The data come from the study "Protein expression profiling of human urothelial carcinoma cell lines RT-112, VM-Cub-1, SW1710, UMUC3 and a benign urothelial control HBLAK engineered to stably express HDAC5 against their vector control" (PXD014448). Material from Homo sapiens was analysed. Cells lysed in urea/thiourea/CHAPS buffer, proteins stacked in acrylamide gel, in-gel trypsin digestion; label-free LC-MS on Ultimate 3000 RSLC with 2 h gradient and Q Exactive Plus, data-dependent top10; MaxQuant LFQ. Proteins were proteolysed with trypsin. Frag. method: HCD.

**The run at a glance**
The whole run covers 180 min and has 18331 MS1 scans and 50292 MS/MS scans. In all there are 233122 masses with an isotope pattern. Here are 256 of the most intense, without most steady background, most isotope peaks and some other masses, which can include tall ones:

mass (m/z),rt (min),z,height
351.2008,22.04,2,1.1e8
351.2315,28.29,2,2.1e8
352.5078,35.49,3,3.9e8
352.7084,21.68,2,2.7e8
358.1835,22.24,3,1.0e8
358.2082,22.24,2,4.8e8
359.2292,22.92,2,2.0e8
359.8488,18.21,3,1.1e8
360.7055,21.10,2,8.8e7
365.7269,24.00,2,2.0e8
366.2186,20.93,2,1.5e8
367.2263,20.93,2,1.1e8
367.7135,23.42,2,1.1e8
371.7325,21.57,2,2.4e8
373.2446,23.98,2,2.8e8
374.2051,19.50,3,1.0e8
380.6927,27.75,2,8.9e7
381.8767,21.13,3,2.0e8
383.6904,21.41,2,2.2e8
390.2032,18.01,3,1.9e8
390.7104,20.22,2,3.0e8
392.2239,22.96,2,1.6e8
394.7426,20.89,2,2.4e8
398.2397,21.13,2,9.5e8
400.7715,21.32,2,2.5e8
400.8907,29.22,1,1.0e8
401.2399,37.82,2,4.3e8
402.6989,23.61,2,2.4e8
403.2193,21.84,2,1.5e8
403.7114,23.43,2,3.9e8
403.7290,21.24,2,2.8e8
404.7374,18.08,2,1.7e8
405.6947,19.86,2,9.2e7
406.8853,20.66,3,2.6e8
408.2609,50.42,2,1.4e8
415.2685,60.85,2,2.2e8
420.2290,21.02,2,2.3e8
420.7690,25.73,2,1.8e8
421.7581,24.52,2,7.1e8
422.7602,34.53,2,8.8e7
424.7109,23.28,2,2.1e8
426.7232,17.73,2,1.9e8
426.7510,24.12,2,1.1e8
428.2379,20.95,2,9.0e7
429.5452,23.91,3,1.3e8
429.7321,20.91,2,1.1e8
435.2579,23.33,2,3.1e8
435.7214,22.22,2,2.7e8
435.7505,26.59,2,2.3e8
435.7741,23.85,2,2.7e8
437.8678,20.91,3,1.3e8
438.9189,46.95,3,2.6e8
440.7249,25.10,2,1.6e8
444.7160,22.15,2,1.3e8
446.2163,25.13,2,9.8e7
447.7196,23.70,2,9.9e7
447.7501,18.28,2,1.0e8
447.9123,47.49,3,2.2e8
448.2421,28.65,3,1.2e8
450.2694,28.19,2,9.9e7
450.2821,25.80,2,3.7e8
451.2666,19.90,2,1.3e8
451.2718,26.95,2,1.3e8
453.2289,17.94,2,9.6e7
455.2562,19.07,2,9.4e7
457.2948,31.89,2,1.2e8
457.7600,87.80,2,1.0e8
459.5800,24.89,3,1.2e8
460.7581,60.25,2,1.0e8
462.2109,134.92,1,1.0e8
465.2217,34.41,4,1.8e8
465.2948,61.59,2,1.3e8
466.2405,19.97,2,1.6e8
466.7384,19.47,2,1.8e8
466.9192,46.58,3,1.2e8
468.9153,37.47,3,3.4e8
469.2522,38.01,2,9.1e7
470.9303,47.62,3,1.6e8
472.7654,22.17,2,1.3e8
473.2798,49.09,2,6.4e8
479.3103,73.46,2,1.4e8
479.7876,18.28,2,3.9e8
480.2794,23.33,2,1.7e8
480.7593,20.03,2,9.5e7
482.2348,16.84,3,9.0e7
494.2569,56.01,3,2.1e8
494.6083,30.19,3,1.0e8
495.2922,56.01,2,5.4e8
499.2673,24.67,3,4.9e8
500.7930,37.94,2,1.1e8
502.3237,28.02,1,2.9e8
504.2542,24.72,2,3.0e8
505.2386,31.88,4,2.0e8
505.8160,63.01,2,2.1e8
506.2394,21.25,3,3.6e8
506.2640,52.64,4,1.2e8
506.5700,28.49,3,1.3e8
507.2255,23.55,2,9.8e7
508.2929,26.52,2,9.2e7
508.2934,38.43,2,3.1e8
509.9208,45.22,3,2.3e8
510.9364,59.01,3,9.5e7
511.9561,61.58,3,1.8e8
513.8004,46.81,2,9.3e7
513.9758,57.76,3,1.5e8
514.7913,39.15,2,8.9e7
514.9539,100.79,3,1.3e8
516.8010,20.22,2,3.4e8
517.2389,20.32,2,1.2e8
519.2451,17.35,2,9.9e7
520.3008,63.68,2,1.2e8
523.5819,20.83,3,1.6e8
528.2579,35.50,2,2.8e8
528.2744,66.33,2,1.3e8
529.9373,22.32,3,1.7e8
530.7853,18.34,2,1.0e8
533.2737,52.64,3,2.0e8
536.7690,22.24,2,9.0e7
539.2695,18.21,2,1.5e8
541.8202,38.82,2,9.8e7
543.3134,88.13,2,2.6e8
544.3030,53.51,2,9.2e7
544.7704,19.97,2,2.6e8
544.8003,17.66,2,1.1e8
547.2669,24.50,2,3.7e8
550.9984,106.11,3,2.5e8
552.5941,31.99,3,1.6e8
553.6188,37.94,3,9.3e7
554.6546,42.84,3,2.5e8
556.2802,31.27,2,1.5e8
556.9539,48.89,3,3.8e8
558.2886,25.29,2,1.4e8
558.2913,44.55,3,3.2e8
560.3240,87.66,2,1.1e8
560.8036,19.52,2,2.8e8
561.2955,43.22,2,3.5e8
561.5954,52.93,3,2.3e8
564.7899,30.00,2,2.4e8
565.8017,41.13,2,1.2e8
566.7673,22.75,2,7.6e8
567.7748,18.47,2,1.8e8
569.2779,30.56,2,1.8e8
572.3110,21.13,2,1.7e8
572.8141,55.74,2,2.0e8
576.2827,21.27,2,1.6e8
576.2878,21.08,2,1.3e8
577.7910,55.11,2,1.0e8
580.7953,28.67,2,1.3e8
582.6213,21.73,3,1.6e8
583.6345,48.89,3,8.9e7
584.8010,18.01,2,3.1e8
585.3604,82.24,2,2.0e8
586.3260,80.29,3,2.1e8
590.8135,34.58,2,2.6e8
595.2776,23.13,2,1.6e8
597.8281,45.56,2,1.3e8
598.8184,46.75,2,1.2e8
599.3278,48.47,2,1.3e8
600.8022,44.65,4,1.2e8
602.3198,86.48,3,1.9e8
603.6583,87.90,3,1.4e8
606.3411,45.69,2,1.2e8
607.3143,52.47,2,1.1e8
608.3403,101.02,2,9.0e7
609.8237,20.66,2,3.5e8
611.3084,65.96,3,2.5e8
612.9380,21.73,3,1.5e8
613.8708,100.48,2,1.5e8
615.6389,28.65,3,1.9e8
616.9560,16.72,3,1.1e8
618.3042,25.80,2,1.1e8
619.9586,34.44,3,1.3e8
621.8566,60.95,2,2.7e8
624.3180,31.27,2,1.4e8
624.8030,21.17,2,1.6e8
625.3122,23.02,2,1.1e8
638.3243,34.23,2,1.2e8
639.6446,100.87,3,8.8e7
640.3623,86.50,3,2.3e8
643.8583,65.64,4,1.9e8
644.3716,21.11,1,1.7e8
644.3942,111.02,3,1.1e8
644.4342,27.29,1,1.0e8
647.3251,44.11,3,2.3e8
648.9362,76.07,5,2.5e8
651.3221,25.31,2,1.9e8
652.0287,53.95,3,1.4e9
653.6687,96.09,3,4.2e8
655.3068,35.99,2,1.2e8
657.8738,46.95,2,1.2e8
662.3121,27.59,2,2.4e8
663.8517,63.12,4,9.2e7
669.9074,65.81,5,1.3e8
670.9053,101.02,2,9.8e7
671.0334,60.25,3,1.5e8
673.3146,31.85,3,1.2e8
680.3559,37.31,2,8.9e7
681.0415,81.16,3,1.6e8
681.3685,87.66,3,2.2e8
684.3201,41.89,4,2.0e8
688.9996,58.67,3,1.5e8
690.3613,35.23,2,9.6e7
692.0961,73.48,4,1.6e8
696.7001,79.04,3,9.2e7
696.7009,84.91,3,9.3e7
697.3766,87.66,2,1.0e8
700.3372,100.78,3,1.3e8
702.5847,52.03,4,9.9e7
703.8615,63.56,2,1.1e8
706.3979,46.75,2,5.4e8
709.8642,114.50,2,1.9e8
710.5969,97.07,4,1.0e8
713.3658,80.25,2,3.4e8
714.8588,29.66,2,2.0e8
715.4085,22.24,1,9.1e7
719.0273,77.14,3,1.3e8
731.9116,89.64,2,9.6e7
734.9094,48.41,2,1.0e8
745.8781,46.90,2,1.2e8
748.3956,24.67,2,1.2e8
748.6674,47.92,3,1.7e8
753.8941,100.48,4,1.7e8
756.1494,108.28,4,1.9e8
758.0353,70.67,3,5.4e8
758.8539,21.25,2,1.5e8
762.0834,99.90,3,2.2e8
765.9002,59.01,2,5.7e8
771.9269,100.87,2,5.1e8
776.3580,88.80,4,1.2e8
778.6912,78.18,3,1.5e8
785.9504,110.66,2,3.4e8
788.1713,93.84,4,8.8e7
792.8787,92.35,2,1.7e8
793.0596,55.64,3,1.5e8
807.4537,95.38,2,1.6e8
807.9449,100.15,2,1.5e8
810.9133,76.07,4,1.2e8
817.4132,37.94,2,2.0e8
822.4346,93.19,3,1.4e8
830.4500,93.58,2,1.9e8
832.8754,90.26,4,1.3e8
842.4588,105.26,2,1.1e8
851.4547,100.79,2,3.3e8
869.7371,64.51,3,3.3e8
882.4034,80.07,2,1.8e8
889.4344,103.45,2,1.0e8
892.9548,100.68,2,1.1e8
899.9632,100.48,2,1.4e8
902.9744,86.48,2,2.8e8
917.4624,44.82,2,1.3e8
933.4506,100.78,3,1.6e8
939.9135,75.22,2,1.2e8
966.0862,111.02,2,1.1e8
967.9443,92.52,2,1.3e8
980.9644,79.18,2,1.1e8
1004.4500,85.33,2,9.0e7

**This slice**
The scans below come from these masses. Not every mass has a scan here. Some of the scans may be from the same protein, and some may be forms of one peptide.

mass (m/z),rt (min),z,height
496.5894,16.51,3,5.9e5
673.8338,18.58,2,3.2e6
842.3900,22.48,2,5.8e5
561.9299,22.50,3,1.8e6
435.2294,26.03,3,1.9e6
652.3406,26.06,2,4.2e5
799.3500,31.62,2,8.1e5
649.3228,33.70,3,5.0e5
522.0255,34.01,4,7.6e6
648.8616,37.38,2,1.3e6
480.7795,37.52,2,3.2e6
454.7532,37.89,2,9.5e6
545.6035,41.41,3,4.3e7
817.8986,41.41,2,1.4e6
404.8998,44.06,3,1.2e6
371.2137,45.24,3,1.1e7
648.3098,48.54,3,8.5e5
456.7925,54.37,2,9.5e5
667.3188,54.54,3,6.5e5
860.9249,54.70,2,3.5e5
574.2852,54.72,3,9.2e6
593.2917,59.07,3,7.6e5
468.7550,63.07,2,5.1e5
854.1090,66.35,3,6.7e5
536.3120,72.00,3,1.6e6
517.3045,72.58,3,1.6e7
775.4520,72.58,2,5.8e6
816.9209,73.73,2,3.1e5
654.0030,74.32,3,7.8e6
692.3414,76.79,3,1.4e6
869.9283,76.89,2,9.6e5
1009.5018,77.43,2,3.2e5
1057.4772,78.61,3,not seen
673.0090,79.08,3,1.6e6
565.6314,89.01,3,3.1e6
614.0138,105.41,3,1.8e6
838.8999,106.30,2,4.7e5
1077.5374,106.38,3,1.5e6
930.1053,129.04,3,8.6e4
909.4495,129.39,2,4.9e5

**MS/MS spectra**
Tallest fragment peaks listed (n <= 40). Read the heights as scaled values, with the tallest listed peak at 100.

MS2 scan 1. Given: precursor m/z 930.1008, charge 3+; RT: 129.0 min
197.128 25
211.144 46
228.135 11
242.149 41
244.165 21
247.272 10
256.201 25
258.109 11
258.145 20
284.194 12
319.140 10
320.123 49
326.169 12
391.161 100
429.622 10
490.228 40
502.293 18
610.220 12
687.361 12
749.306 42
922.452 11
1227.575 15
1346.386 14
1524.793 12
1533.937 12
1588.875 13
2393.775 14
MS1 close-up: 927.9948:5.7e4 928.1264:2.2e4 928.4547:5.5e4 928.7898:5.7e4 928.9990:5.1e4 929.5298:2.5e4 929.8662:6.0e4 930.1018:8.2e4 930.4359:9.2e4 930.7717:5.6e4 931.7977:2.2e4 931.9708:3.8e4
Sequences that fit:
#1 (cam)-FDAVSGDYYPIIYFNDYWNLQK (prob. 40%)
From: Putative lipid scramblase CLPTM1 (CLPTM1, O96005), if the peptide is right
Fragment matches:
  211.14 PI internal
  228.14 NL internal
  242.15 LQ internal
  258.15 y2-17
  320.12 b2
  391.16 b3
  490.23 b4
  502.29 y4
  749.31 b7
  1227.58 y9

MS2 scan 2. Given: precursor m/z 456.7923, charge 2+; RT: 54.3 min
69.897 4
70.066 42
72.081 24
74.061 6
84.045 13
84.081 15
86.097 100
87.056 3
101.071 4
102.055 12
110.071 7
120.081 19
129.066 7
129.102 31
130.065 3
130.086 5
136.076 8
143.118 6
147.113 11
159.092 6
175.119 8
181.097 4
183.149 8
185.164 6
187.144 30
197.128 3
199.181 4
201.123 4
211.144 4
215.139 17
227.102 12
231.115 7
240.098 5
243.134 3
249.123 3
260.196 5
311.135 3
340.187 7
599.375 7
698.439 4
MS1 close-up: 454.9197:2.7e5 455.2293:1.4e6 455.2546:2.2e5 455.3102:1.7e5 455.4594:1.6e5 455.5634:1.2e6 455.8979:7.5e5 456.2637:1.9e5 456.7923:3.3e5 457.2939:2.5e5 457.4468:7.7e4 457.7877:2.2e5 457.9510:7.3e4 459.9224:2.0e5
Sequences that fit:
#1 TLVPELIK (prob. 99%)
From: Methylmalonyl-CoA mutase, mitochondrial (MMUT, P22033)
Fragment matches:
  70.07 imm. P
  72.08 imm. V
  74.06 a1
  84.05 imm. E-18
  84.08 imm. K-17
  86.10 imm. L/I
  102.06 imm. E
  129.10 y1-18
  130.09 y1-17
  147.11 y1
  187.14 a2
  197.13 b2-18
  215.14 b2
  227.10 PE internal
  243.13 EL internal
  260.20 y2
  340.19 PEL internal
  599.38 y5
  698.44 y6

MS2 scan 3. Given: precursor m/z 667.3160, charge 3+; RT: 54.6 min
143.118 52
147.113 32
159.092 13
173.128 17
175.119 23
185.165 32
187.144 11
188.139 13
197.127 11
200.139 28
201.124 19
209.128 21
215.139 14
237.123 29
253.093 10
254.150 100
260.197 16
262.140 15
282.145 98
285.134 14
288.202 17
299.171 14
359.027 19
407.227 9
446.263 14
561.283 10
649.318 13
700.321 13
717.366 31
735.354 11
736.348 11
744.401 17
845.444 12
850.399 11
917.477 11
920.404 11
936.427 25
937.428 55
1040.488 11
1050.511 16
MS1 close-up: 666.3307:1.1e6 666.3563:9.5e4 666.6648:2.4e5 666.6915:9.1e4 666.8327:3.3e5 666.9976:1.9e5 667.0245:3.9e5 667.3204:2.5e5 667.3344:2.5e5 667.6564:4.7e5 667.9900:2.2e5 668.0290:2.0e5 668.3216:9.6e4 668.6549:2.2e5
Sequences that fit:
#1 (cam)-LQFHDVAGDIFHQQC(cam)K (prob. 30%)
From: Glucose-6-phosphate 1-dehydrogenase (G6PD, P11413), if the peptide is right
Fragment matches:
  143.12 a1
  147.11 y1
  282.15 b2-17
  299.17 b2
  700.32 y5
  1040.49 b9

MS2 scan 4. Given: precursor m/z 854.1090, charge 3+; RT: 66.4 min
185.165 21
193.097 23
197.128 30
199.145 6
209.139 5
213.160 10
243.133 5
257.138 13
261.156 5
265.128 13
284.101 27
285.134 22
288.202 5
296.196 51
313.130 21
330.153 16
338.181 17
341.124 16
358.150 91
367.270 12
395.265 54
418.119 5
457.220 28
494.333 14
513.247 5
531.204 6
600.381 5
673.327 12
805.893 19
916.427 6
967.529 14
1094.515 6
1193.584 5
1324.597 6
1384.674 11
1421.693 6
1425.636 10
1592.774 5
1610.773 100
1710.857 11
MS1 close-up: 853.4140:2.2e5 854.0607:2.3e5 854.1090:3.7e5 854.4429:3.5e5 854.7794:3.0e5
Sequences that fit:
#1 (cam)-YHVPVVVVPEGSASDTHEQAILR (prob. 20%)
#2 YH(cam)VPVVVVPEGSASDTHEQAILR (prob. 15%)
From: Dolichyl-diphosphooligosaccharide--protein glycosyltransferase subunit 2 (RPN2, P04844), if the peptide is right
Fragment matches (best match):
  193.10 a1
  197.13 VP internal
  199.15 VV internal
  288.20 y2
  296.20 VPV internal
  330.15 a2
  358.15 b2
  395.27 VPVV internal
  457.22 b3
  494.33 PVVVV internal
  600.38 y5
  805.89 y15^2
  967.53 y8
  1384.67 y13
  1592.77 y15-18
  1610.77 y15

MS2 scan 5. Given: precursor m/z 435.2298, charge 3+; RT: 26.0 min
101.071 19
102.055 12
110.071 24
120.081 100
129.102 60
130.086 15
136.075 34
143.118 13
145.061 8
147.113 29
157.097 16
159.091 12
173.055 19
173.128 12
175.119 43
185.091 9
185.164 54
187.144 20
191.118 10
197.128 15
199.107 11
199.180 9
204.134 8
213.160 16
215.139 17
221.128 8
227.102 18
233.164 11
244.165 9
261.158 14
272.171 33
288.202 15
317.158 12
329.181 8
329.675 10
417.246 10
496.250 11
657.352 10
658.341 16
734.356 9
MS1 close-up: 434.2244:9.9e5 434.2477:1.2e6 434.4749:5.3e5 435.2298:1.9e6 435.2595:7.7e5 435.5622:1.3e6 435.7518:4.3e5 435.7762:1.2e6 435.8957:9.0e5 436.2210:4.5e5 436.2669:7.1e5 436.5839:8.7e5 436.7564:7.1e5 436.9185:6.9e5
Sequences that fit:
#1 NWRLTDTEIR (prob. 90%)
From: NLR family CARD domain-containing protein 4 (NLRC4, Q9NPP4)
Fragment matches:
  102.06 imm. E
  159.09 imm. W
  175.12 y1
  288.20 y2
  317.16 y5^2
  417.25 y3
  734.36 y6

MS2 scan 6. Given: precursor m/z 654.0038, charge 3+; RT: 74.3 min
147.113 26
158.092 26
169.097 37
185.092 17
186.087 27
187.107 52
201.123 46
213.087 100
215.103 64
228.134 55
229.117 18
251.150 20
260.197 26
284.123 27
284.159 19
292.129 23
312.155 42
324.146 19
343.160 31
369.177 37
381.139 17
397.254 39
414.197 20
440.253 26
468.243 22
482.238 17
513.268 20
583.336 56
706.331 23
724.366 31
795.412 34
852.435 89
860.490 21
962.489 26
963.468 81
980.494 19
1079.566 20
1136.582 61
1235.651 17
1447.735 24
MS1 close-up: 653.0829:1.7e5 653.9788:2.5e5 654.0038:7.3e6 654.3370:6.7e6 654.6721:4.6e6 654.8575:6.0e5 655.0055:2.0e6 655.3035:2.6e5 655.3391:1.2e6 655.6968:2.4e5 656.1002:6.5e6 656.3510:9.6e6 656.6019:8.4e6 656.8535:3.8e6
Sequences that fit:
#1 VDINAPDVGVQGPDWHLK (prob. 99%)
From: Neuroblast differentiation-associated protein AHNAK (AHNAK, Q09666)
Fragment matches:
  147.11 y1
  158.09 NA-28 internal
  169.10 AP internal
  185.09 PD-28 internal
  186.09 NA internal
  187.11 a2
  201.12 DI-28 internal
  213.09 PD internal
  215.10 b2
  228.13 IN internal
  229.12 DI internal
  251.15 HL internal
  260.20 y2
  284.12 APD internal
  312.16 PDV internal
  324.15 WH internal
  343.16 DIN internal
  369.18 PDVG internal
  397.25 y3
  414.20 DINA internal
  468.24 PDVGV internal
  482.24 y8-17^2
  513.27 b5
  583.34 y4
  724.37 y13^2
  795.41 y6
  852.44 y7
  962.49 b10-18
  963.47 b10-17
  980.49 b10
  1079.57 y9
  1136.58 y10
  1235.65 y11
  1447.74 y13

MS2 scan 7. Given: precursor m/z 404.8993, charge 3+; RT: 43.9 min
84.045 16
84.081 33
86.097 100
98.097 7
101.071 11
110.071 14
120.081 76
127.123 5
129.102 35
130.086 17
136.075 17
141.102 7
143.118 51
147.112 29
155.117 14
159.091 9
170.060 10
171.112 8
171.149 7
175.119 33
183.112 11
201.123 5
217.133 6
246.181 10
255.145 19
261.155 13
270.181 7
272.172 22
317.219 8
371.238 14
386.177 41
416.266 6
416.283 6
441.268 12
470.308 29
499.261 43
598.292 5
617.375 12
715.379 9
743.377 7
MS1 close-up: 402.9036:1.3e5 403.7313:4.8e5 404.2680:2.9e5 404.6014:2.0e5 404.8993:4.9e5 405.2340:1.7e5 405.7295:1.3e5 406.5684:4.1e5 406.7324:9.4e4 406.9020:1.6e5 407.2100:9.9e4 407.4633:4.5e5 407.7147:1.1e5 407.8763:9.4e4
Sequences that fit:
#1 (cam)-RGDLPFVVPR (prob. 70%)
From: Myosin-9 (MYH9, P35579), if the peptide is right
Fragment matches:
  86.10 imm. L/I
  120.08 imm. F
  175.12 y1
  255.15 y2-17
  272.17 y2
  371.24 y3
  386.18 b3
  470.31 y4
  499.26 b4
  617.38 y5
  743.38 b6

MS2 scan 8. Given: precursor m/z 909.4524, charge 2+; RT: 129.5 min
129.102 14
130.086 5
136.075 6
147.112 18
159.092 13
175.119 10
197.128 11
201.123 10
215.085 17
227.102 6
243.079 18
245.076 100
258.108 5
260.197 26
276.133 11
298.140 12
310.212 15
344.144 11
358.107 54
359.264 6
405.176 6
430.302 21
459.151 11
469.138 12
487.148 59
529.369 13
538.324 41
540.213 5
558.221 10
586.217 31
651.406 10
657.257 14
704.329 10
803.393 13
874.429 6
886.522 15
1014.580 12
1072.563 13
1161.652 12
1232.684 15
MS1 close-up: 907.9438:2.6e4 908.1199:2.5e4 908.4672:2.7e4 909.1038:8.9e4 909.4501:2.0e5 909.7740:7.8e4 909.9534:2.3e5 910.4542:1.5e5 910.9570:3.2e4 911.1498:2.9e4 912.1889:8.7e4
Sequences that fit:
#1 C(pyrocam)VDEVAFQEEVVAVLK (prob. 75%)
From: Replication factor C subunit 4 (RFC4, P35249), if the peptide is right
Fragment matches:
  129.10 y1-18
  130.09 y1-17
  147.11 y1
  215.09 a2
  243.08 b2
  245.08 DE internal
  258.11 QE internal
  260.20 y2
  276.13 FQ internal
  344.14 VDE internal
  358.11 b3
  359.26 y3
  405.18 FQE internal
  430.30 y4
  459.15 a4
  469.14 b4-18
  487.15 b4
  529.37 y5
  558.22 a5
  586.22 b5
  657.26 b6
  886.52 y8
  1014.58 y9
  1161.65 y10
  1232.68 y11

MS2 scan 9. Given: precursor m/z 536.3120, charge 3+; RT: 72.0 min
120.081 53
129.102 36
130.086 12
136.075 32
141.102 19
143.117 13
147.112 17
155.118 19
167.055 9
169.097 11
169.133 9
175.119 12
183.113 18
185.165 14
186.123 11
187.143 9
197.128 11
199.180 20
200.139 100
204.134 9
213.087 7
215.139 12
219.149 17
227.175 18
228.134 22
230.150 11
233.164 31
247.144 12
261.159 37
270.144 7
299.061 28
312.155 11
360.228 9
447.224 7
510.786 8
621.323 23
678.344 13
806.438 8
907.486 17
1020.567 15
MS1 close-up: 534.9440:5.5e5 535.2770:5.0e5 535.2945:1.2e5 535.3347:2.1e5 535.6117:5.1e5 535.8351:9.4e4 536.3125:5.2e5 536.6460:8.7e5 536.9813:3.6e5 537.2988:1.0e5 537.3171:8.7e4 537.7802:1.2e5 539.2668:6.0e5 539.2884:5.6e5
Sequences that fit:
#1 NILFVITK(cam)PDVYK (prob. 60%)
#2 NILFVITKPD(cam)VYK (prob. 15%)
From: Nascent polypeptide-associated complex subunit alpha, muscle-specific form (NACA, E9PAV3) (or a close relative), if the peptide is right
Fragment matches (best match):
  120.08 imm. F
  129.10 y1-18
  130.09 y1-17
  136.08 imm. Y
  147.11 y1
  187.14 IT-28 internal
  197.13 IT-18 internal
  199.18 IL-28 internal
  200.14 a2
  213.09 PD internal
  215.14 IT internal
  219.15 FV-28 internal
  227.18 IL internal
  228.13 b2
  233.16 LF-28 internal
  247.14 FV internal
  261.16 LF internal
  312.16 PDV internal
  360.23 LFV internal
  510.79 y8^2
  621.32 y5
  806.44 y6
  907.49 y7
  1020.57 y8

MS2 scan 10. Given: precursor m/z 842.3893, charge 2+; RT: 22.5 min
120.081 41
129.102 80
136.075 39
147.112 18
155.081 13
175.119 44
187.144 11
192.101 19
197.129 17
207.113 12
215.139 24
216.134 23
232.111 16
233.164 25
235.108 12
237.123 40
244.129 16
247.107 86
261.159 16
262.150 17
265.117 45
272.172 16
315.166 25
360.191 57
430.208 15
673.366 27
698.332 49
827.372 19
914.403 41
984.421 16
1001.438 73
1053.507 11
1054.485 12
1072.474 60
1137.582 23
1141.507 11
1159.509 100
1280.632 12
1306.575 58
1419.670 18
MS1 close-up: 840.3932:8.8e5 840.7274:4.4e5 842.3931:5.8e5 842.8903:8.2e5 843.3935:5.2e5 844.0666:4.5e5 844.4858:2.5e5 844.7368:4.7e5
Sequences that fit:
#1 YTLFSASSEGQNHSR (prob. 99%)
From: Gem-associated protein 5 (GEMIN5, Q8TEQ6)
Fragment matches:
  120.08 imm. F
  136.08 imm. Y
  175.12 y1
  187.14 TL-28 internal
  197.13 TL-18 internal
  207.11 FS-28 internal
  215.14 TL internal
  233.16 LF-28 internal
  235.11 FS internal
  237.12 a2
  247.11 b2-18
  261.16 LF internal
  262.15 y2
  265.12 b2
  360.19 b3-18
  698.33 y6
  827.37 y7
  914.40 y8
  1001.44 y9
  1072.47 y10
  1159.51 y11
  1306.58 y12
  1419.67 y13

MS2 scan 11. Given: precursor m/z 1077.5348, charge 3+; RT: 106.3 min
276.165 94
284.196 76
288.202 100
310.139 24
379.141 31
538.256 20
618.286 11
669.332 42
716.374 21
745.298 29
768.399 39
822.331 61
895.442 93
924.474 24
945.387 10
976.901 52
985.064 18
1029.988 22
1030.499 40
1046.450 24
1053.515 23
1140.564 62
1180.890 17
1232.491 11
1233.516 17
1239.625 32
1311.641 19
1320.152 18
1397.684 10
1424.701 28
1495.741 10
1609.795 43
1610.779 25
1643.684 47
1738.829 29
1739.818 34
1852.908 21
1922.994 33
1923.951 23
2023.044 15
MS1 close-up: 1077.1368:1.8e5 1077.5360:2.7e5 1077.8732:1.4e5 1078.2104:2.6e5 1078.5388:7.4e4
Sequences that fit:
#1 LVAFC(cam)PFASSQVALENANAVSEGVVHEDLR as its M+1 isotope (prob. 70%)
#2 LVAFC(cam)PFASSQVALEN(deam)ANAVSEGVVHEDLR (prob. 15%)
From: Nucleolar protein 56 (NOP56, O00567)
Fragment matches (best match):
  284.20 b3
  288.20 y2
  379.14 AFC(cam) internal
  618.29 PFASSQ internal
  669.33 y5
  768.40 y6
  924.47 y8
  1053.52 y9
  1140.56 y10
  1239.63 y11
  1311.64 y25-17^2
  1320.15 y25^2
  1424.70 y13
  1495.74 y14
  1609.80 y15
  1738.83 y16
  1739.82 y16 iso1

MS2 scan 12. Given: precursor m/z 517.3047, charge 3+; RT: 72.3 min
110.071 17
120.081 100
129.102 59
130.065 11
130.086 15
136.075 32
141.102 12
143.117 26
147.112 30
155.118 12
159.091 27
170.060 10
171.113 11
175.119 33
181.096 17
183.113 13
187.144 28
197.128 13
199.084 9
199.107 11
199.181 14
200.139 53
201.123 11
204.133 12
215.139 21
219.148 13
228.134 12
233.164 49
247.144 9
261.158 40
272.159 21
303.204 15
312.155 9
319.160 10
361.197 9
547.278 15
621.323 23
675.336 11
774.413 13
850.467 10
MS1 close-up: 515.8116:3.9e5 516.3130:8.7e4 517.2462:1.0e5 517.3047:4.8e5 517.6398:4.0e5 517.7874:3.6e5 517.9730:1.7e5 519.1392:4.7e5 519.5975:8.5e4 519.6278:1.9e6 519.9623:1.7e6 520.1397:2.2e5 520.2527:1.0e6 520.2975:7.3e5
Sequences that fit:
#1 NILFVITKPDVYK (prob. 90%)
From: Nascent polypeptide-associated complex subunit alpha, muscle-specific form (NACA, E9PAV3) (or a close relative)
Fragment matches:
  120.08 imm. F
  129.10 y1-18
  130.09 y1-17
  136.08 imm. Y
  147.11 y1
  200.14 a2
  228.13 b2
  312.16 PDV internal
  621.32 y5
  850.47 y7

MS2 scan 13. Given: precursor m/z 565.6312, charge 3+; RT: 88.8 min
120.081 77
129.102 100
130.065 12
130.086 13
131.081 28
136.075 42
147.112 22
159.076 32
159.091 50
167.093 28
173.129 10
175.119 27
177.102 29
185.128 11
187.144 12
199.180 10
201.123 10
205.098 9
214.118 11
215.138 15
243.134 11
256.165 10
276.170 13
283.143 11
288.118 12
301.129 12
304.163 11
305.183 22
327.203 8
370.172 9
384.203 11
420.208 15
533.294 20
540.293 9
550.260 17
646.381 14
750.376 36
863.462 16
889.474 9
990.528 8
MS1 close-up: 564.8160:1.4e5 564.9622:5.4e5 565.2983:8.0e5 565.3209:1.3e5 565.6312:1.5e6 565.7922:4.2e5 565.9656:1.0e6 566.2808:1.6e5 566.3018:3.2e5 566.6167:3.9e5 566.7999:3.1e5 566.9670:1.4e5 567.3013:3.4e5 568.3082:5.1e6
Sequences that fit: unidentified

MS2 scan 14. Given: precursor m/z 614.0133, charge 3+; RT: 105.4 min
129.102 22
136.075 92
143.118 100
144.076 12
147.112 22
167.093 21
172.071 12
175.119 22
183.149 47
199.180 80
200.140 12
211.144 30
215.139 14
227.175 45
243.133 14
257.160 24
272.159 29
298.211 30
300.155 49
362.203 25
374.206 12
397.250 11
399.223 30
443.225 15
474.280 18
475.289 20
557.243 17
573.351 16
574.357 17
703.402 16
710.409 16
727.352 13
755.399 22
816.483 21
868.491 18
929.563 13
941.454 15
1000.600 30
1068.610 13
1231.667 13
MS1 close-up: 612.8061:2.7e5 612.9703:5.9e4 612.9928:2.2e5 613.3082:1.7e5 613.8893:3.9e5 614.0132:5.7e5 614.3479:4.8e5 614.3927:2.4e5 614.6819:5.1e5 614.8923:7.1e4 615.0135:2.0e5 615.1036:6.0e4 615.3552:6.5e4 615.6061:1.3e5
Sequences that fit:
#1 (cam)-IEVPLYSLLEQTHLK (prob. 70%)
From: Heat shock protein 105 kDa (HSPH1, Q92598), if the peptide is right
Fragment matches:
  129.10 y1-18
  136.08 imm. Y
  143.12 a1
  147.11 y1
  272.16 a2
  300.16 b2
  374.21 PLY internal
  397.25 y3
  399.22 b3
  755.40 y6
  868.49 y7
  1068.61 y9
  1231.67 y10

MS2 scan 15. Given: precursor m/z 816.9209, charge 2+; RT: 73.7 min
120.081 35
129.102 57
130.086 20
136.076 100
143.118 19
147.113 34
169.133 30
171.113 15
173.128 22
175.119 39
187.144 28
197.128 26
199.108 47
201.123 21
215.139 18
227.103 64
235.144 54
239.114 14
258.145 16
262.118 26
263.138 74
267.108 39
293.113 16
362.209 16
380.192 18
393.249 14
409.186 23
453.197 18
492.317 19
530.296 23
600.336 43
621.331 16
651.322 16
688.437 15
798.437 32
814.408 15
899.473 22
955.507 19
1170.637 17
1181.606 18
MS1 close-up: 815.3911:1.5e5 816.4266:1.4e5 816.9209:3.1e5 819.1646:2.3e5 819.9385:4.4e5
Sequences that fit: no reliable match

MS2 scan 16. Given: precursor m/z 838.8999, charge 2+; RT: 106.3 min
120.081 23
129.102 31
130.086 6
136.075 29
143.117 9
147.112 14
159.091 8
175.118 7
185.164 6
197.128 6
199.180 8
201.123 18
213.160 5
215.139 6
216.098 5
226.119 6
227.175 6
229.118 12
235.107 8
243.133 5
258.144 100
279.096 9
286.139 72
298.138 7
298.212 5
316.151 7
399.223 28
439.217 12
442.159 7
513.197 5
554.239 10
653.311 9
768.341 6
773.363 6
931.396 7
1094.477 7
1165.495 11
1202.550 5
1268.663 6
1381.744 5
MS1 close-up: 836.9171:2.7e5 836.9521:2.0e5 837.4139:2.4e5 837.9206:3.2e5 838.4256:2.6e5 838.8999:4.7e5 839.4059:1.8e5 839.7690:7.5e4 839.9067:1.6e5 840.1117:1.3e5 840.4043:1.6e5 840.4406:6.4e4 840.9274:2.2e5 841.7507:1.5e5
Sequences that fit:
#1 (cam)-DLLIAYYDVDYEK (prob. 35%)
From: Protein disulfide-isomerase A3 (PDIA3, P30101), if the peptide is right
Fragment matches:
  129.10 y1-18
  130.09 y1-17
  136.08 imm. Y
  147.11 y1
  199.18 LL-28 internal
  227.18 LL internal
  235.11 AY internal
  258.14 a2
  279.10 YD internal
  286.14 b2
  298.21 LIA internal
  399.22 b3
  439.22 y3
  442.16 YYD internal
  513.20 AYYD internal
  554.24 y4
  653.31 y5
  768.34 y6
  931.40 y7
  1094.48 y8
  1165.50 y9

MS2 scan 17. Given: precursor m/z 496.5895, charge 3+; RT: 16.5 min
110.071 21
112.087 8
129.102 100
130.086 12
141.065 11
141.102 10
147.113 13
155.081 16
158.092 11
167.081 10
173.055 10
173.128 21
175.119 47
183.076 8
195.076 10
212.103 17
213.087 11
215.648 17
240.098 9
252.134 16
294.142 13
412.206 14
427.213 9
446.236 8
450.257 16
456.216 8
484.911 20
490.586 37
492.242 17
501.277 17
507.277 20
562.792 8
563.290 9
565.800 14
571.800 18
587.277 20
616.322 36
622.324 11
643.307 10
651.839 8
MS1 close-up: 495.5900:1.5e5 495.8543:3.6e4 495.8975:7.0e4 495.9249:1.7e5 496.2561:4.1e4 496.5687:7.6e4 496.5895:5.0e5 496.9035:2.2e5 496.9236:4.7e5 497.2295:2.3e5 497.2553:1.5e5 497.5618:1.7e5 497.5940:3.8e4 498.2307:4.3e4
Sequences that fit: not identified

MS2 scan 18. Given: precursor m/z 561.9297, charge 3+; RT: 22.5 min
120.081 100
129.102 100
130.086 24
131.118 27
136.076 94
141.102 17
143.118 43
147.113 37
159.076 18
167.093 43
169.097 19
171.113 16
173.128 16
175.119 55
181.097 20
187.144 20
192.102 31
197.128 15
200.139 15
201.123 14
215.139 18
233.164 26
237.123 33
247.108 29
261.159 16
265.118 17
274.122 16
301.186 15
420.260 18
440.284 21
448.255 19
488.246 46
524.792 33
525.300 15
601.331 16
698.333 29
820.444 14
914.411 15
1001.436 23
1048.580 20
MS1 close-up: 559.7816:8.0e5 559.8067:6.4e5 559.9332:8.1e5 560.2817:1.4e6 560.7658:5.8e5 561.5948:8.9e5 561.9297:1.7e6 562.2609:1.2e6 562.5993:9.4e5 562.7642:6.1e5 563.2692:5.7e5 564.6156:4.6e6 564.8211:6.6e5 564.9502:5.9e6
Same neutral mass as scan 10, at another charge and at about the same time. The peaks in common include scan 10's b2, y1, y6, y8 and y9.
Sequences that fit:
#1 YTLFSASSEGQNHSR (prob. 90%)
From: Gem-associated protein 5 (GEMIN5, Q8TEQ6)
Fragment matches:
  120.08 imm. F
  136.08 imm. Y
  175.12 y1
  237.12 a2
  247.11 b2-18
  265.12 b2
  698.33 y6
  914.41 y8
  1001.44 y9

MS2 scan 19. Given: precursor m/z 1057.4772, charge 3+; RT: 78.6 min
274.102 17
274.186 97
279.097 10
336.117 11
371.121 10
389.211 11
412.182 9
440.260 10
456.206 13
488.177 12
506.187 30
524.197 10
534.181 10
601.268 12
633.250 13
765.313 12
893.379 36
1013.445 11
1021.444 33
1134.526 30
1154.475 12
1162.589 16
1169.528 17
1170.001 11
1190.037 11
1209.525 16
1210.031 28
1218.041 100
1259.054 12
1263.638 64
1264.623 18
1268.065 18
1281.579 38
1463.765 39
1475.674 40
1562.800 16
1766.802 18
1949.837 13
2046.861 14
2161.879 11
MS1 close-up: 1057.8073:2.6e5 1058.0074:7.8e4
Sequences that fit:
#1 YDGSTIVPGEQGAEYQH(cam)FIQQC(cam)TDDVR (prob. 90%)
From: Coactosin-like protein (COTL1, Q14019)
Fragment matches:
  274.19 y2
  279.10 b2
  336.12 b3
  389.21 y3
  412.18 PGEQ internal
  506.19 b5-18
  524.20 b5
  765.31 y6
  893.38 y7
  1021.44 y8
  1134.53 y9
  1169.53 y19^2
  1209.53 y20-17^2
  1210.03 y20-17^2 iso1
  1218.04 y20^2
  1259.05 y21-17^2
  1281.58 y10
  1475.67 y11
  1766.80 y13
  1949.84 y15-17

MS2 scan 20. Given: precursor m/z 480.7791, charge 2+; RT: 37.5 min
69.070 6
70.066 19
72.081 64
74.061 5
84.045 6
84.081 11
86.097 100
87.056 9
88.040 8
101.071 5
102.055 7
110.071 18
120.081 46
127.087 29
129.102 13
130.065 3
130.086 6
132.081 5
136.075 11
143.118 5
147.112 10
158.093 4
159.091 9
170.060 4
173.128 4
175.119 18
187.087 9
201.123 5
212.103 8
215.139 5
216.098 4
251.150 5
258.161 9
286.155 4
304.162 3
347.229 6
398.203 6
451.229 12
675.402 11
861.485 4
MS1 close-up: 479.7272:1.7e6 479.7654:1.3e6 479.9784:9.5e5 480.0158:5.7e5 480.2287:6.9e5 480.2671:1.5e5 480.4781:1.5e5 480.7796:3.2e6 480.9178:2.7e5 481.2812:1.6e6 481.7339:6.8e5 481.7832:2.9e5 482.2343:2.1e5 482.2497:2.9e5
Sequences that fit:
#1 VWNTLSIK (prob. 99%)
From: Gem-associated protein 5 (GEMIN5, Q8TEQ6)
Fragment matches:
  72.08 imm. V
  74.06 imm. T
  84.08 imm. K-17
  86.10 imm. L/I
  87.06 imm. N
  129.10 y1-18
  130.09 y1-17
  147.11 y1
  159.09 imm. W
  173.13 LS-28 internal
  201.12 LS internal
  215.14 TL internal
  216.10 NT internal
  258.16 a2
  286.16 b2
  347.23 y3
  675.40 y6
  861.49 y7

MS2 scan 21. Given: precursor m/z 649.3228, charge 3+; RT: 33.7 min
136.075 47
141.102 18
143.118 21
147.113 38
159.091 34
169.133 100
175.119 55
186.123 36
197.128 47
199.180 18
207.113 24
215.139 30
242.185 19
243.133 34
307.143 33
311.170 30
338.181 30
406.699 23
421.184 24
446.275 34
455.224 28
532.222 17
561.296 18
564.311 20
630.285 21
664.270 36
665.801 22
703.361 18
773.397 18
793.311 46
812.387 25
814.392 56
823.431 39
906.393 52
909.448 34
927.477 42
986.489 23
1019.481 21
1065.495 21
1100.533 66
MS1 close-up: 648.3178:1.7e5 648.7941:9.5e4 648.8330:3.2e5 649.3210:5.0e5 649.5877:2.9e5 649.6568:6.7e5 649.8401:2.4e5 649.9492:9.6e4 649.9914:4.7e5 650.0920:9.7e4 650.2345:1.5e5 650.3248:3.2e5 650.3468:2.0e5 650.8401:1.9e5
Sequences that fit:
#1 (cam)-KLEEEQIILEDQNC(cam)K (prob. 60%)
#2 K(cam)LEEEQIILEDQNC(cam)K (prob. 10%)
From: Myosin-9 (MYH9, P35579), if the peptide is right
Fragment matches (best match):
  141.10 b2-18^2
  147.11 y1
  186.12 b1
  307.14 y2
  421.18 y3
  532.22 y4-17
  664.27 y5
  793.31 y6
  814.39 b6
  906.39 y7
  927.48 b7
  1019.48 y8

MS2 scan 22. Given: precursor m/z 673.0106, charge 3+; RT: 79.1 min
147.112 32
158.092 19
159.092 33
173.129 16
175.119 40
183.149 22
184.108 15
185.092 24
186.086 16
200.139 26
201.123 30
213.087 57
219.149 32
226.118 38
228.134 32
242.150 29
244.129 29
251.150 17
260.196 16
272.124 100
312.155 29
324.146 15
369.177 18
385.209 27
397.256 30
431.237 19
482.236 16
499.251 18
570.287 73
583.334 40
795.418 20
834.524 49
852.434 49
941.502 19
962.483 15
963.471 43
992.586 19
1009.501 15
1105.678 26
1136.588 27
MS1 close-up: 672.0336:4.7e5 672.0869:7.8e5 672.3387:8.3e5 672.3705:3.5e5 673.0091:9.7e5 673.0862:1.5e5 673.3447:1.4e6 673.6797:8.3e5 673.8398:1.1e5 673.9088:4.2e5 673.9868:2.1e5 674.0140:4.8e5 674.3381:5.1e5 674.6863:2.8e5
Relative to scan 6, this peptide measures about 57.02 Da heavier. The peaks in common include scan 6's y1, y2, y3, y4, y6, y7 and y10. Shifted by that mass: scan 6's b2 to 272.12, b5 to 570.29.
Sequences that fit:
#1 (cam)-VDINAPDVGVQGPDWHLK (prob. 75%)
From: Neuroblast differentiation-associated protein AHNAK (AHNAK, Q09666), if the peptide is right
Fragment matches:
  147.11 y1
  158.09 NA-28 internal
  159.09 imm. W
  185.09 PD-28 internal
  186.09 NA internal
  200.14 IN-28 internal
  213.09 PD internal
  228.13 IN internal
  244.13 a2
  251.15 HL internal
  260.20 y2
  272.12 b2
  312.16 PDV internal
  324.15 WH internal
  369.18 PDVG internal
  385.21 b3
  397.26 y3
  482.24 y8-17^2
  499.25 b4
  570.29 b5
  583.33 y4
  795.42 y6
  852.43 y7
  962.48 y8-18
  963.47 y8-17
  1136.59 y10

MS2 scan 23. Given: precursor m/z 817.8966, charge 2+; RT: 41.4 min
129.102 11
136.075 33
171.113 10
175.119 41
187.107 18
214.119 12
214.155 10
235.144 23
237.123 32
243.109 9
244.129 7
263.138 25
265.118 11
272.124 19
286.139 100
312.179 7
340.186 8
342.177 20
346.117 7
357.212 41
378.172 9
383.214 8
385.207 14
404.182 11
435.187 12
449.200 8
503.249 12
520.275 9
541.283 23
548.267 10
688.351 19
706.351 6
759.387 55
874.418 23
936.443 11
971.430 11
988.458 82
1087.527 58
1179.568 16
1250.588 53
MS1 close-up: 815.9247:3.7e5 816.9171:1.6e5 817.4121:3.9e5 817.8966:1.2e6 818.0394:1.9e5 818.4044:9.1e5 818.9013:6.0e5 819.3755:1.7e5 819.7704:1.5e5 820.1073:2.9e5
Sequences that fit:
#1 LGDVYVNDAFGTAHR (prob. 99%)
From: Phosphoglycerate kinase 1 (PGK1, P00558) (or a close relative)
Fragment matches:
  136.08 imm. Y
  171.11 b2
  175.12 y1
  214.12 VN internal
  235.14 VY-28 internal
  263.14 VY internal
  272.12 GDV internal
  286.14 b3
  312.18 y2
  357.21 a4
  383.21 y3
  385.21 b4
  435.19 GDVY internal
  520.28 a5
  541.28 y5
  548.27 b5
  688.35 y6
  759.39 y7
  874.42 y8
  971.43 y9-17
  988.46 y9
  1087.53 y10
  1250.59 y11

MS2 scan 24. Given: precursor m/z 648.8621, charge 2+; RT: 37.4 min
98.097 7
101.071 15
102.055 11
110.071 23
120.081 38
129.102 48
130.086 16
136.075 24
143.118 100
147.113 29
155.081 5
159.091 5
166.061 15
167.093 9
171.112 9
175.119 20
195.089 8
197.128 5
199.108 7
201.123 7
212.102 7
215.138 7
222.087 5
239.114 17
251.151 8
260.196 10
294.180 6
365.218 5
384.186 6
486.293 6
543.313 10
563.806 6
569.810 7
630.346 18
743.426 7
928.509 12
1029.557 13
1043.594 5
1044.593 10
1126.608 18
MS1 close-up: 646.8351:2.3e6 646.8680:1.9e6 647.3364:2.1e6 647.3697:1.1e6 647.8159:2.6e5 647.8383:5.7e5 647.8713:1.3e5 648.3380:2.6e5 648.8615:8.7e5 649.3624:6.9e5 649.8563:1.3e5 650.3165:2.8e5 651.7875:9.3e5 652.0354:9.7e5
Sequences that fit:
#1 (cam)-LPTGQISGPEIK (prob. 90%)
From: Neuroblast differentiation-associated protein AHNAK (AHNAK, Q09666)
Fragment matches:
  101.07 imm. Q
  102.06 imm. E
  129.10 y1-18
  130.09 y1-17
  143.12 a1
  147.11 y1
  155.08 GP internal
  171.11 b1
  199.11 PT internal
  201.12 IS internal
  260.20 y2
  384.19 PTGQ internal
  486.29 y4
  543.31 y5
  563.81 y11^2
  630.35 y6
  743.43 y7
  928.51 y9
  1029.56 y10
  1126.61 y11

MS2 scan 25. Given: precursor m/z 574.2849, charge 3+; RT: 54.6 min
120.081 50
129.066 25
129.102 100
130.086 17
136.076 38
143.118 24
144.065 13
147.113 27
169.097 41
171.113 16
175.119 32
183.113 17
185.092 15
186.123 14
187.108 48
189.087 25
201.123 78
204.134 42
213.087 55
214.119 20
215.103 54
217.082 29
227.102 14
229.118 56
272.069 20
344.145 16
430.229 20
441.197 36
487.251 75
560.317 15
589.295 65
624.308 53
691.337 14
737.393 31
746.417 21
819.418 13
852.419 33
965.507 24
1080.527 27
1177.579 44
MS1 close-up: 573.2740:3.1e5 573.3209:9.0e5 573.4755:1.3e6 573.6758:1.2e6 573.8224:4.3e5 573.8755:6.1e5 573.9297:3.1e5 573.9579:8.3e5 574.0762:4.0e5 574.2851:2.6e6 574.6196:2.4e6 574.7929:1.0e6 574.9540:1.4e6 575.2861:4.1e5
Sequences that fit:
#1 VDIDTPDIDIHGPEGK (prob. 99%)
From: Neuroblast differentiation-associated protein AHNAK (AHNAK, Q09666)
Fragment matches:
  129.10 y1-18
  130.09 y1-17
  147.11 y1
  185.09 PD-28 internal
  186.12 y2-18
  187.11 a2
  189.09 DT-28 internal
  201.12 DI-28 internal
  204.13 y2
  213.09 PD internal
  215.10 b2
  217.08 DT internal
  227.10 PE internal
  229.12 DI internal
  344.15 DID internal
  430.23 y4
  441.20 PDID internal
  487.25 y5
  589.30 y11^2
  624.31 y6
  691.34 PDIDIH internal
  737.39 y7
  852.42 y8
  965.51 y9
  1080.53 y10
  1177.58 y11

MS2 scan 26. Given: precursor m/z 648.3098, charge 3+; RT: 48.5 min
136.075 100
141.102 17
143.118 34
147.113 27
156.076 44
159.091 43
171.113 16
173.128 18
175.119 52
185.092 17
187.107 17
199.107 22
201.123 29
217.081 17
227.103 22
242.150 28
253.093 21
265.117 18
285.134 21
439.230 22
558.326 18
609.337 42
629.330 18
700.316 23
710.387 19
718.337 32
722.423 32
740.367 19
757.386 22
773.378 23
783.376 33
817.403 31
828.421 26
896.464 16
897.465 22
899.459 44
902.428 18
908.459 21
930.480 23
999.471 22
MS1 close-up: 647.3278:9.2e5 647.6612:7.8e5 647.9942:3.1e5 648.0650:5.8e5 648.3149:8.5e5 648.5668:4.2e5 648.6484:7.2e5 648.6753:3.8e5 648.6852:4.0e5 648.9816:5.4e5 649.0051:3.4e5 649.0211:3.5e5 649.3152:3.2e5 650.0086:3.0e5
Sequences that fit:
#1 LQFHDVAGDIFHQQC(cam)K (prob. 90%)
From: Glucose-6-phosphate 1-dehydrogenase (G6PD, P11413)
Fragment matches:
  147.11 y1
  242.15 b2
  700.32 y5
  740.37 b6

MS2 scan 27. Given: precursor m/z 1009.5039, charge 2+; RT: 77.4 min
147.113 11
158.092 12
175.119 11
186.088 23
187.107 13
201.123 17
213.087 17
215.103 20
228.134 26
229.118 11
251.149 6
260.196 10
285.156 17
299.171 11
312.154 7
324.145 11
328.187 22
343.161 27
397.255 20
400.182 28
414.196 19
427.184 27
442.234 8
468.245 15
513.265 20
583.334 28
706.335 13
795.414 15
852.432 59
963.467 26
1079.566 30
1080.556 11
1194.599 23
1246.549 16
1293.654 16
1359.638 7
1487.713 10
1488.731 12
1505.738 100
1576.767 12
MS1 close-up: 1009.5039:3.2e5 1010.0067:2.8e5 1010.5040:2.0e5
Sequences that fit:
#1 VDINAPDVDVQGPDWHLK (prob. 99%)
From: Neuroblast differentiation-associated protein AHNAK (AHNAK, Q09666)
Fragment matches:
  147.11 y1
  158.09 NA-28 internal
  186.09 NA internal
  187.11 a2
  201.12 DI-28 internal
  213.09 PD internal
  215.10 b2
  228.13 IN internal
  229.12 DI internal
  251.15 HL internal
  260.20 y2
  285.16 VQG internal
  299.17 INA internal
  312.15 PDV internal
  324.15 WH internal
  328.19 b3
  343.16 DIN internal
  397.26 y3
  400.18 DVQG internal
  414.20 DINA internal
  427.18 PDVD internal
  442.23 b4
  513.27 b5
  583.33 y4
  795.41 y6
  852.43 y7
  963.47 y8-17
  1079.57 y9
  1194.60 y10
  1293.65 y11
  1487.71 y13-18
  1505.74 y13
  1576.77 y14

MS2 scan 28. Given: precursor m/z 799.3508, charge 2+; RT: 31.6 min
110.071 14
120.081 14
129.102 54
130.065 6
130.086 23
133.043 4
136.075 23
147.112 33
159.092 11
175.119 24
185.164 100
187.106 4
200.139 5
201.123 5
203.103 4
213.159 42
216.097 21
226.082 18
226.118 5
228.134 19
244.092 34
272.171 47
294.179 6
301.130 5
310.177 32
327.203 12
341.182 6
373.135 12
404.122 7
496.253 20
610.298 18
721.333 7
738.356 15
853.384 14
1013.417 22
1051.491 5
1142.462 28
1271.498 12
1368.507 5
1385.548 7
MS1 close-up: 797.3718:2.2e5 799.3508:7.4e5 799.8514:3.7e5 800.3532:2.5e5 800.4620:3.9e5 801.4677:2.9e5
Sequences that fit:
#1 VLNEEC(cam)DQNWYK (prob. 99%)
From: Growth factor receptor-bound protein 2 (GRB2, P62993)
Fragment matches:
  129.10 y1-18
  130.09 y1-17
  133.04 imm. C(cam)
  136.08 imm. Y
  147.11 y1
  159.09 imm. W
  185.16 a2
  200.14 LN-28 internal
  213.16 b2
  216.10 NE-28 internal
  226.08 NE-18 internal
  228.13 LN internal
  244.09 NE internal
  301.13 NW internal
  310.18 y2
  327.20 b3
  373.14 NEE internal
  404.12 C(cam)DQ internal
  496.25 y3
  610.30 y4
  721.33 y5-17
  738.36 y5
  853.38 y6
  1013.42 y7
  1142.46 y8
  1271.50 y9
  1368.51 y10-17
  1385.55 y10

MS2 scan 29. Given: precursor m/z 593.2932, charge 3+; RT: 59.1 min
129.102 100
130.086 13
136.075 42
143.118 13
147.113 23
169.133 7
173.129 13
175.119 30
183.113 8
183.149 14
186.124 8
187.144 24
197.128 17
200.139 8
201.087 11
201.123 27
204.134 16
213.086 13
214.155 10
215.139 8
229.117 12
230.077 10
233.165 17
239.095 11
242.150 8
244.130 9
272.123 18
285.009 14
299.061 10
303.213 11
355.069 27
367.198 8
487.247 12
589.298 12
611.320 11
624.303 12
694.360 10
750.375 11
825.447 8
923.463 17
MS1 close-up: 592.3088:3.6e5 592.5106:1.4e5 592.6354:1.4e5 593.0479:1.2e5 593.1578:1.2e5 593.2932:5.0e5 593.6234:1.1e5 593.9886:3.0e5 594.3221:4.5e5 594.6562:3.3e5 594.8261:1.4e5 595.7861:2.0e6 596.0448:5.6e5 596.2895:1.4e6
Sequences that fit:
#1 (cam)-VDIDTPDIDIHGPEGK (prob. 40%)
From: Neuroblast differentiation-associated protein AHNAK (AHNAK, Q09666), if the peptide is right
Fragment matches:
  129.10 a1
  130.09 y1-17
  147.11 y1
  186.12 y2-18
  204.13 y2
  244.13 y5^2
  272.12 b2
  367.20 b3-18
  487.25 y5
  589.30 y11^2
  624.30 y6

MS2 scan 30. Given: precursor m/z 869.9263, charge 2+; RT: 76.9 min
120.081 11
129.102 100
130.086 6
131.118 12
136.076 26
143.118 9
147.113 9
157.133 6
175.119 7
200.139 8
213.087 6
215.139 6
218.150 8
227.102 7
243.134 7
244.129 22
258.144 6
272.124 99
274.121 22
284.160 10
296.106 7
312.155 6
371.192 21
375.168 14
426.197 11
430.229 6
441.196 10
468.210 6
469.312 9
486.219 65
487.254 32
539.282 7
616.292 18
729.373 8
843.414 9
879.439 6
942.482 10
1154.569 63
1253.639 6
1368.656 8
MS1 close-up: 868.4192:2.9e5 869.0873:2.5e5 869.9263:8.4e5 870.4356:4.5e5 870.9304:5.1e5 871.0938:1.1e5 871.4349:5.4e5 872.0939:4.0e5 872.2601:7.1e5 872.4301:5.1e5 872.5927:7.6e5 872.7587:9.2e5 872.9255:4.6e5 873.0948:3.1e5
Sequences that fit:
#1 (cam)-VDVDVPDVNIEGPDAK (prob. 70%)
From: Neuroblast differentiation-associated protein AHNAK (AHNAK, Q09666), if the peptide is right
Fragment matches:
  129.10 a1
  130.09 y1-17
  147.11 y1
  200.14 y2-18
  213.09 PD internal
  215.14 IE-28 internal
  218.15 y2
  243.13 IE internal
  244.13 a2
  272.12 b2
  312.16 DVP internal
  371.19 b3
  426.20 PDVN internal
  430.23 y4
  468.21 b4-18
  486.22 b4
  487.25 y5
  539.28 PDVNI internal
  616.29 y6
  729.37 y7
  843.41 y8
  942.48 y9
  1154.57 y11
  1253.64 y12
  1368.66 y13

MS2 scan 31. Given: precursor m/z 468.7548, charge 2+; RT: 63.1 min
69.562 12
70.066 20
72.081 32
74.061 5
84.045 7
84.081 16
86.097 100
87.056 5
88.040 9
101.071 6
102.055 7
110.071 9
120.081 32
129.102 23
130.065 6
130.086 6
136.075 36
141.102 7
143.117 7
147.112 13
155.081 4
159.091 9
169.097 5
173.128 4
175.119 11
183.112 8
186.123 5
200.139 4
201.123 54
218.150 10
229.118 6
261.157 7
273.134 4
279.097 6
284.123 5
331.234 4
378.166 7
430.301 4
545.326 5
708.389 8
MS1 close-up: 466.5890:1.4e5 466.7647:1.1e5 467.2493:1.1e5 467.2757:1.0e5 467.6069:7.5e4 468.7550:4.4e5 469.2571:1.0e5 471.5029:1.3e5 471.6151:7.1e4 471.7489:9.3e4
Sequences that fit:
#1 DLYDVLAK (prob. 99%)
From: [F-actin]-monooxygenase MICAL1 (MICAL1, Q8TDZ2)
Fragment matches:
  72.08 imm. V
  84.08 imm. K-17
  86.10 imm. L/I
  88.04 a1
  129.10 y1-18
  130.09 y1-17
  136.08 imm. Y
  147.11 y1
  200.14 y2-18
  201.12 a2
  218.15 y2
  229.12 b2
  279.10 YD internal
  331.23 y3
  378.17 YDV internal
  430.30 y4
  545.33 y5
  708.39 y6

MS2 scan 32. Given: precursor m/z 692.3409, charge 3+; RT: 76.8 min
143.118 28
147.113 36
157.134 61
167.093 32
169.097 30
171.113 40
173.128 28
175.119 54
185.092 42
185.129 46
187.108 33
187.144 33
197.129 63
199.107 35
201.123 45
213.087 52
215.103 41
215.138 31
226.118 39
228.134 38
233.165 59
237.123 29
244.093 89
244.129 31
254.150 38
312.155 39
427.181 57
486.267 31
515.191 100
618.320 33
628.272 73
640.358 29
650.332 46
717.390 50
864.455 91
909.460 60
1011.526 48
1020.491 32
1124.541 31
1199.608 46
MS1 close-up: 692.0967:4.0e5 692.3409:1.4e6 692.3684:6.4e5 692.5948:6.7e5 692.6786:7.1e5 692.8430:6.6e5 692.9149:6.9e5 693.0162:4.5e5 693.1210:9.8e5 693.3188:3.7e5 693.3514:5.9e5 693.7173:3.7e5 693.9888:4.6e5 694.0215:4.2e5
Sequences that fit:
#1 VDINAPDVDVQGPDWH(cam)LK (prob. 35%)
From: Neuroblast differentiation-associated protein AHNAK (AHNAK, Q09666), if the peptide is right
Fragment matches:
  147.11 y1
  187.11 a2
  215.10 b2
  640.36 y4
  909.46 y7
  1020.49 b10-18

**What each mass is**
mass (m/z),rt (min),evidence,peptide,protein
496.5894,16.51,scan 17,unlabelled,-
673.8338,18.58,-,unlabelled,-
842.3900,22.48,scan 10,YTLFSASSEGQNHSR,GEMIN5
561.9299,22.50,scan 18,YTLFSASSEGQNHSR,GEMIN5
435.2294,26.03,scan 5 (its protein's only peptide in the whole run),NWRLTDTEIR,NLRC4 (rests on one peptide)
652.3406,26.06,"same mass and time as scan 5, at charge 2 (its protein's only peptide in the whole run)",NWRLTDTEIR,NLRC4 (rests on one peptide)
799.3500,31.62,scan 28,VLNEEC(cam)DQNWYK,GRB2
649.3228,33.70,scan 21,(cam)-KLEEEQIILEDQNC(cam)K (uncertain),"MYH9, if the peptide is right"
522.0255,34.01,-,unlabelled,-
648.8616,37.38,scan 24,(cam)-LPTGQISGPEIK,AHNAK
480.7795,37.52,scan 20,VWNTLSIK,GEMIN5
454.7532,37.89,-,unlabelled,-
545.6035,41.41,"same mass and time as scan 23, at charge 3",LGDVYVNDAFGTAHR,PGK1 (or a close relative)
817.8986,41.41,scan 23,LGDVYVNDAFGTAHR,PGK1 (or a close relative)
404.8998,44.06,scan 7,(cam)-RGDLPFVVPR (uncertain),"MYH9, if the peptide is right"
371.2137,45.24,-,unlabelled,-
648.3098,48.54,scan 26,LQFHDVAGDIFHQQC(cam)K,G6PD
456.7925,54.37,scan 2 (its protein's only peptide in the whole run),TLVPELIK,MMUT (rests on one peptide)
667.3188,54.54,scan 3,(cam)-LQFHDVAGDIFHQQC(cam)K (only a guess),"G6PD, if the peptide is right"
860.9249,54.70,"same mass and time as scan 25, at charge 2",VDIDTPDIDIHGPEGK,AHNAK
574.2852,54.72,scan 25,VDIDTPDIDIHGPEGK,AHNAK
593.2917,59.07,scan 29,(cam)-VDIDTPDIDIHGPEGK (only a guess),"AHNAK, if the peptide is right"
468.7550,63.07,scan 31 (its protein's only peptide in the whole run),DLYDVLAK,MICAL1 (rests on one peptide)
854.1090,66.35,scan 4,(cam)-YHVPVVVVPEGSASDTHEQAILR (only a guess),"RPN2, if the peptide is right"
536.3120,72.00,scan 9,NILFVITK(cam)PDVYK (uncertain),"NACA (or a close relative), if the peptide is right"
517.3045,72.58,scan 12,NILFVITKPDVYK,NACA (or a close relative)
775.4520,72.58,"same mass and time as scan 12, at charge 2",NILFVITKPDVYK,NACA (or a close relative)
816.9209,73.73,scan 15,unlabelled,-
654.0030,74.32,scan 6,VDINAPDVGVQGPDWHLK,AHNAK
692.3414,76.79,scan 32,VDINAPDVDVQGPDWH(cam)LK (only a guess),"AHNAK, if the peptide is right"
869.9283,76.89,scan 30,(cam)-VDVDVPDVNIEGPDAK (uncertain),"AHNAK, if the peptide is right"
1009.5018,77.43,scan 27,VDINAPDVDVQGPDWHLK,AHNAK
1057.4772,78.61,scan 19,YDGSTIVPGEQGAEYQH(cam)FIQQC(cam)TDDVR,COTL1
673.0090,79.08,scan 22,(cam)-VDINAPDVGVQGPDWHLK (uncertain),"AHNAK, if the peptide is right"
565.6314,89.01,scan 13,unlabelled,-
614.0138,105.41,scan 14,(cam)-IEVPLYSLLEQTHLK (uncertain),"HSPH1, if the peptide is right"
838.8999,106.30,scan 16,(cam)-DLLIAYYDVDYEK (only a guess),"PDIA3, if the peptide is right"
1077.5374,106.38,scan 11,LVAFC(cam)PFASSQVALENANAVSEGVVHEDLR as its M+1 isotope (uncertain),NOP56
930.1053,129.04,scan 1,(cam)-FDAVSGDYYPIIYFNDYWNLQK (only a guess),"CLPTM1, if the peptide is right"
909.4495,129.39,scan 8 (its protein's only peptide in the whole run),C(pyrocam)VDEVAFQEEVVAVLK (uncertain),"RFC4, if the peptide is right (rests on one peptide)"

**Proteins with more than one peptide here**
- Scans 6, 24, 25 and 27: 4 peptides of Neuroblast differentiation-associated protein AHNAK (AHNAK, Q09666). These scans cover residues 2620-2637, 3132-3149, 4096-4111 and 5513-5524 of its 5890 residues. Scans 22, 29, 30 and 32 may belong here too.
- Scans 10, 18 and 20: 2 peptides of Gem-associated protein 5 (GEMIN5, Q8TEQ6). These scans cover residues 321-335 and 406-413 of its 1508 residues.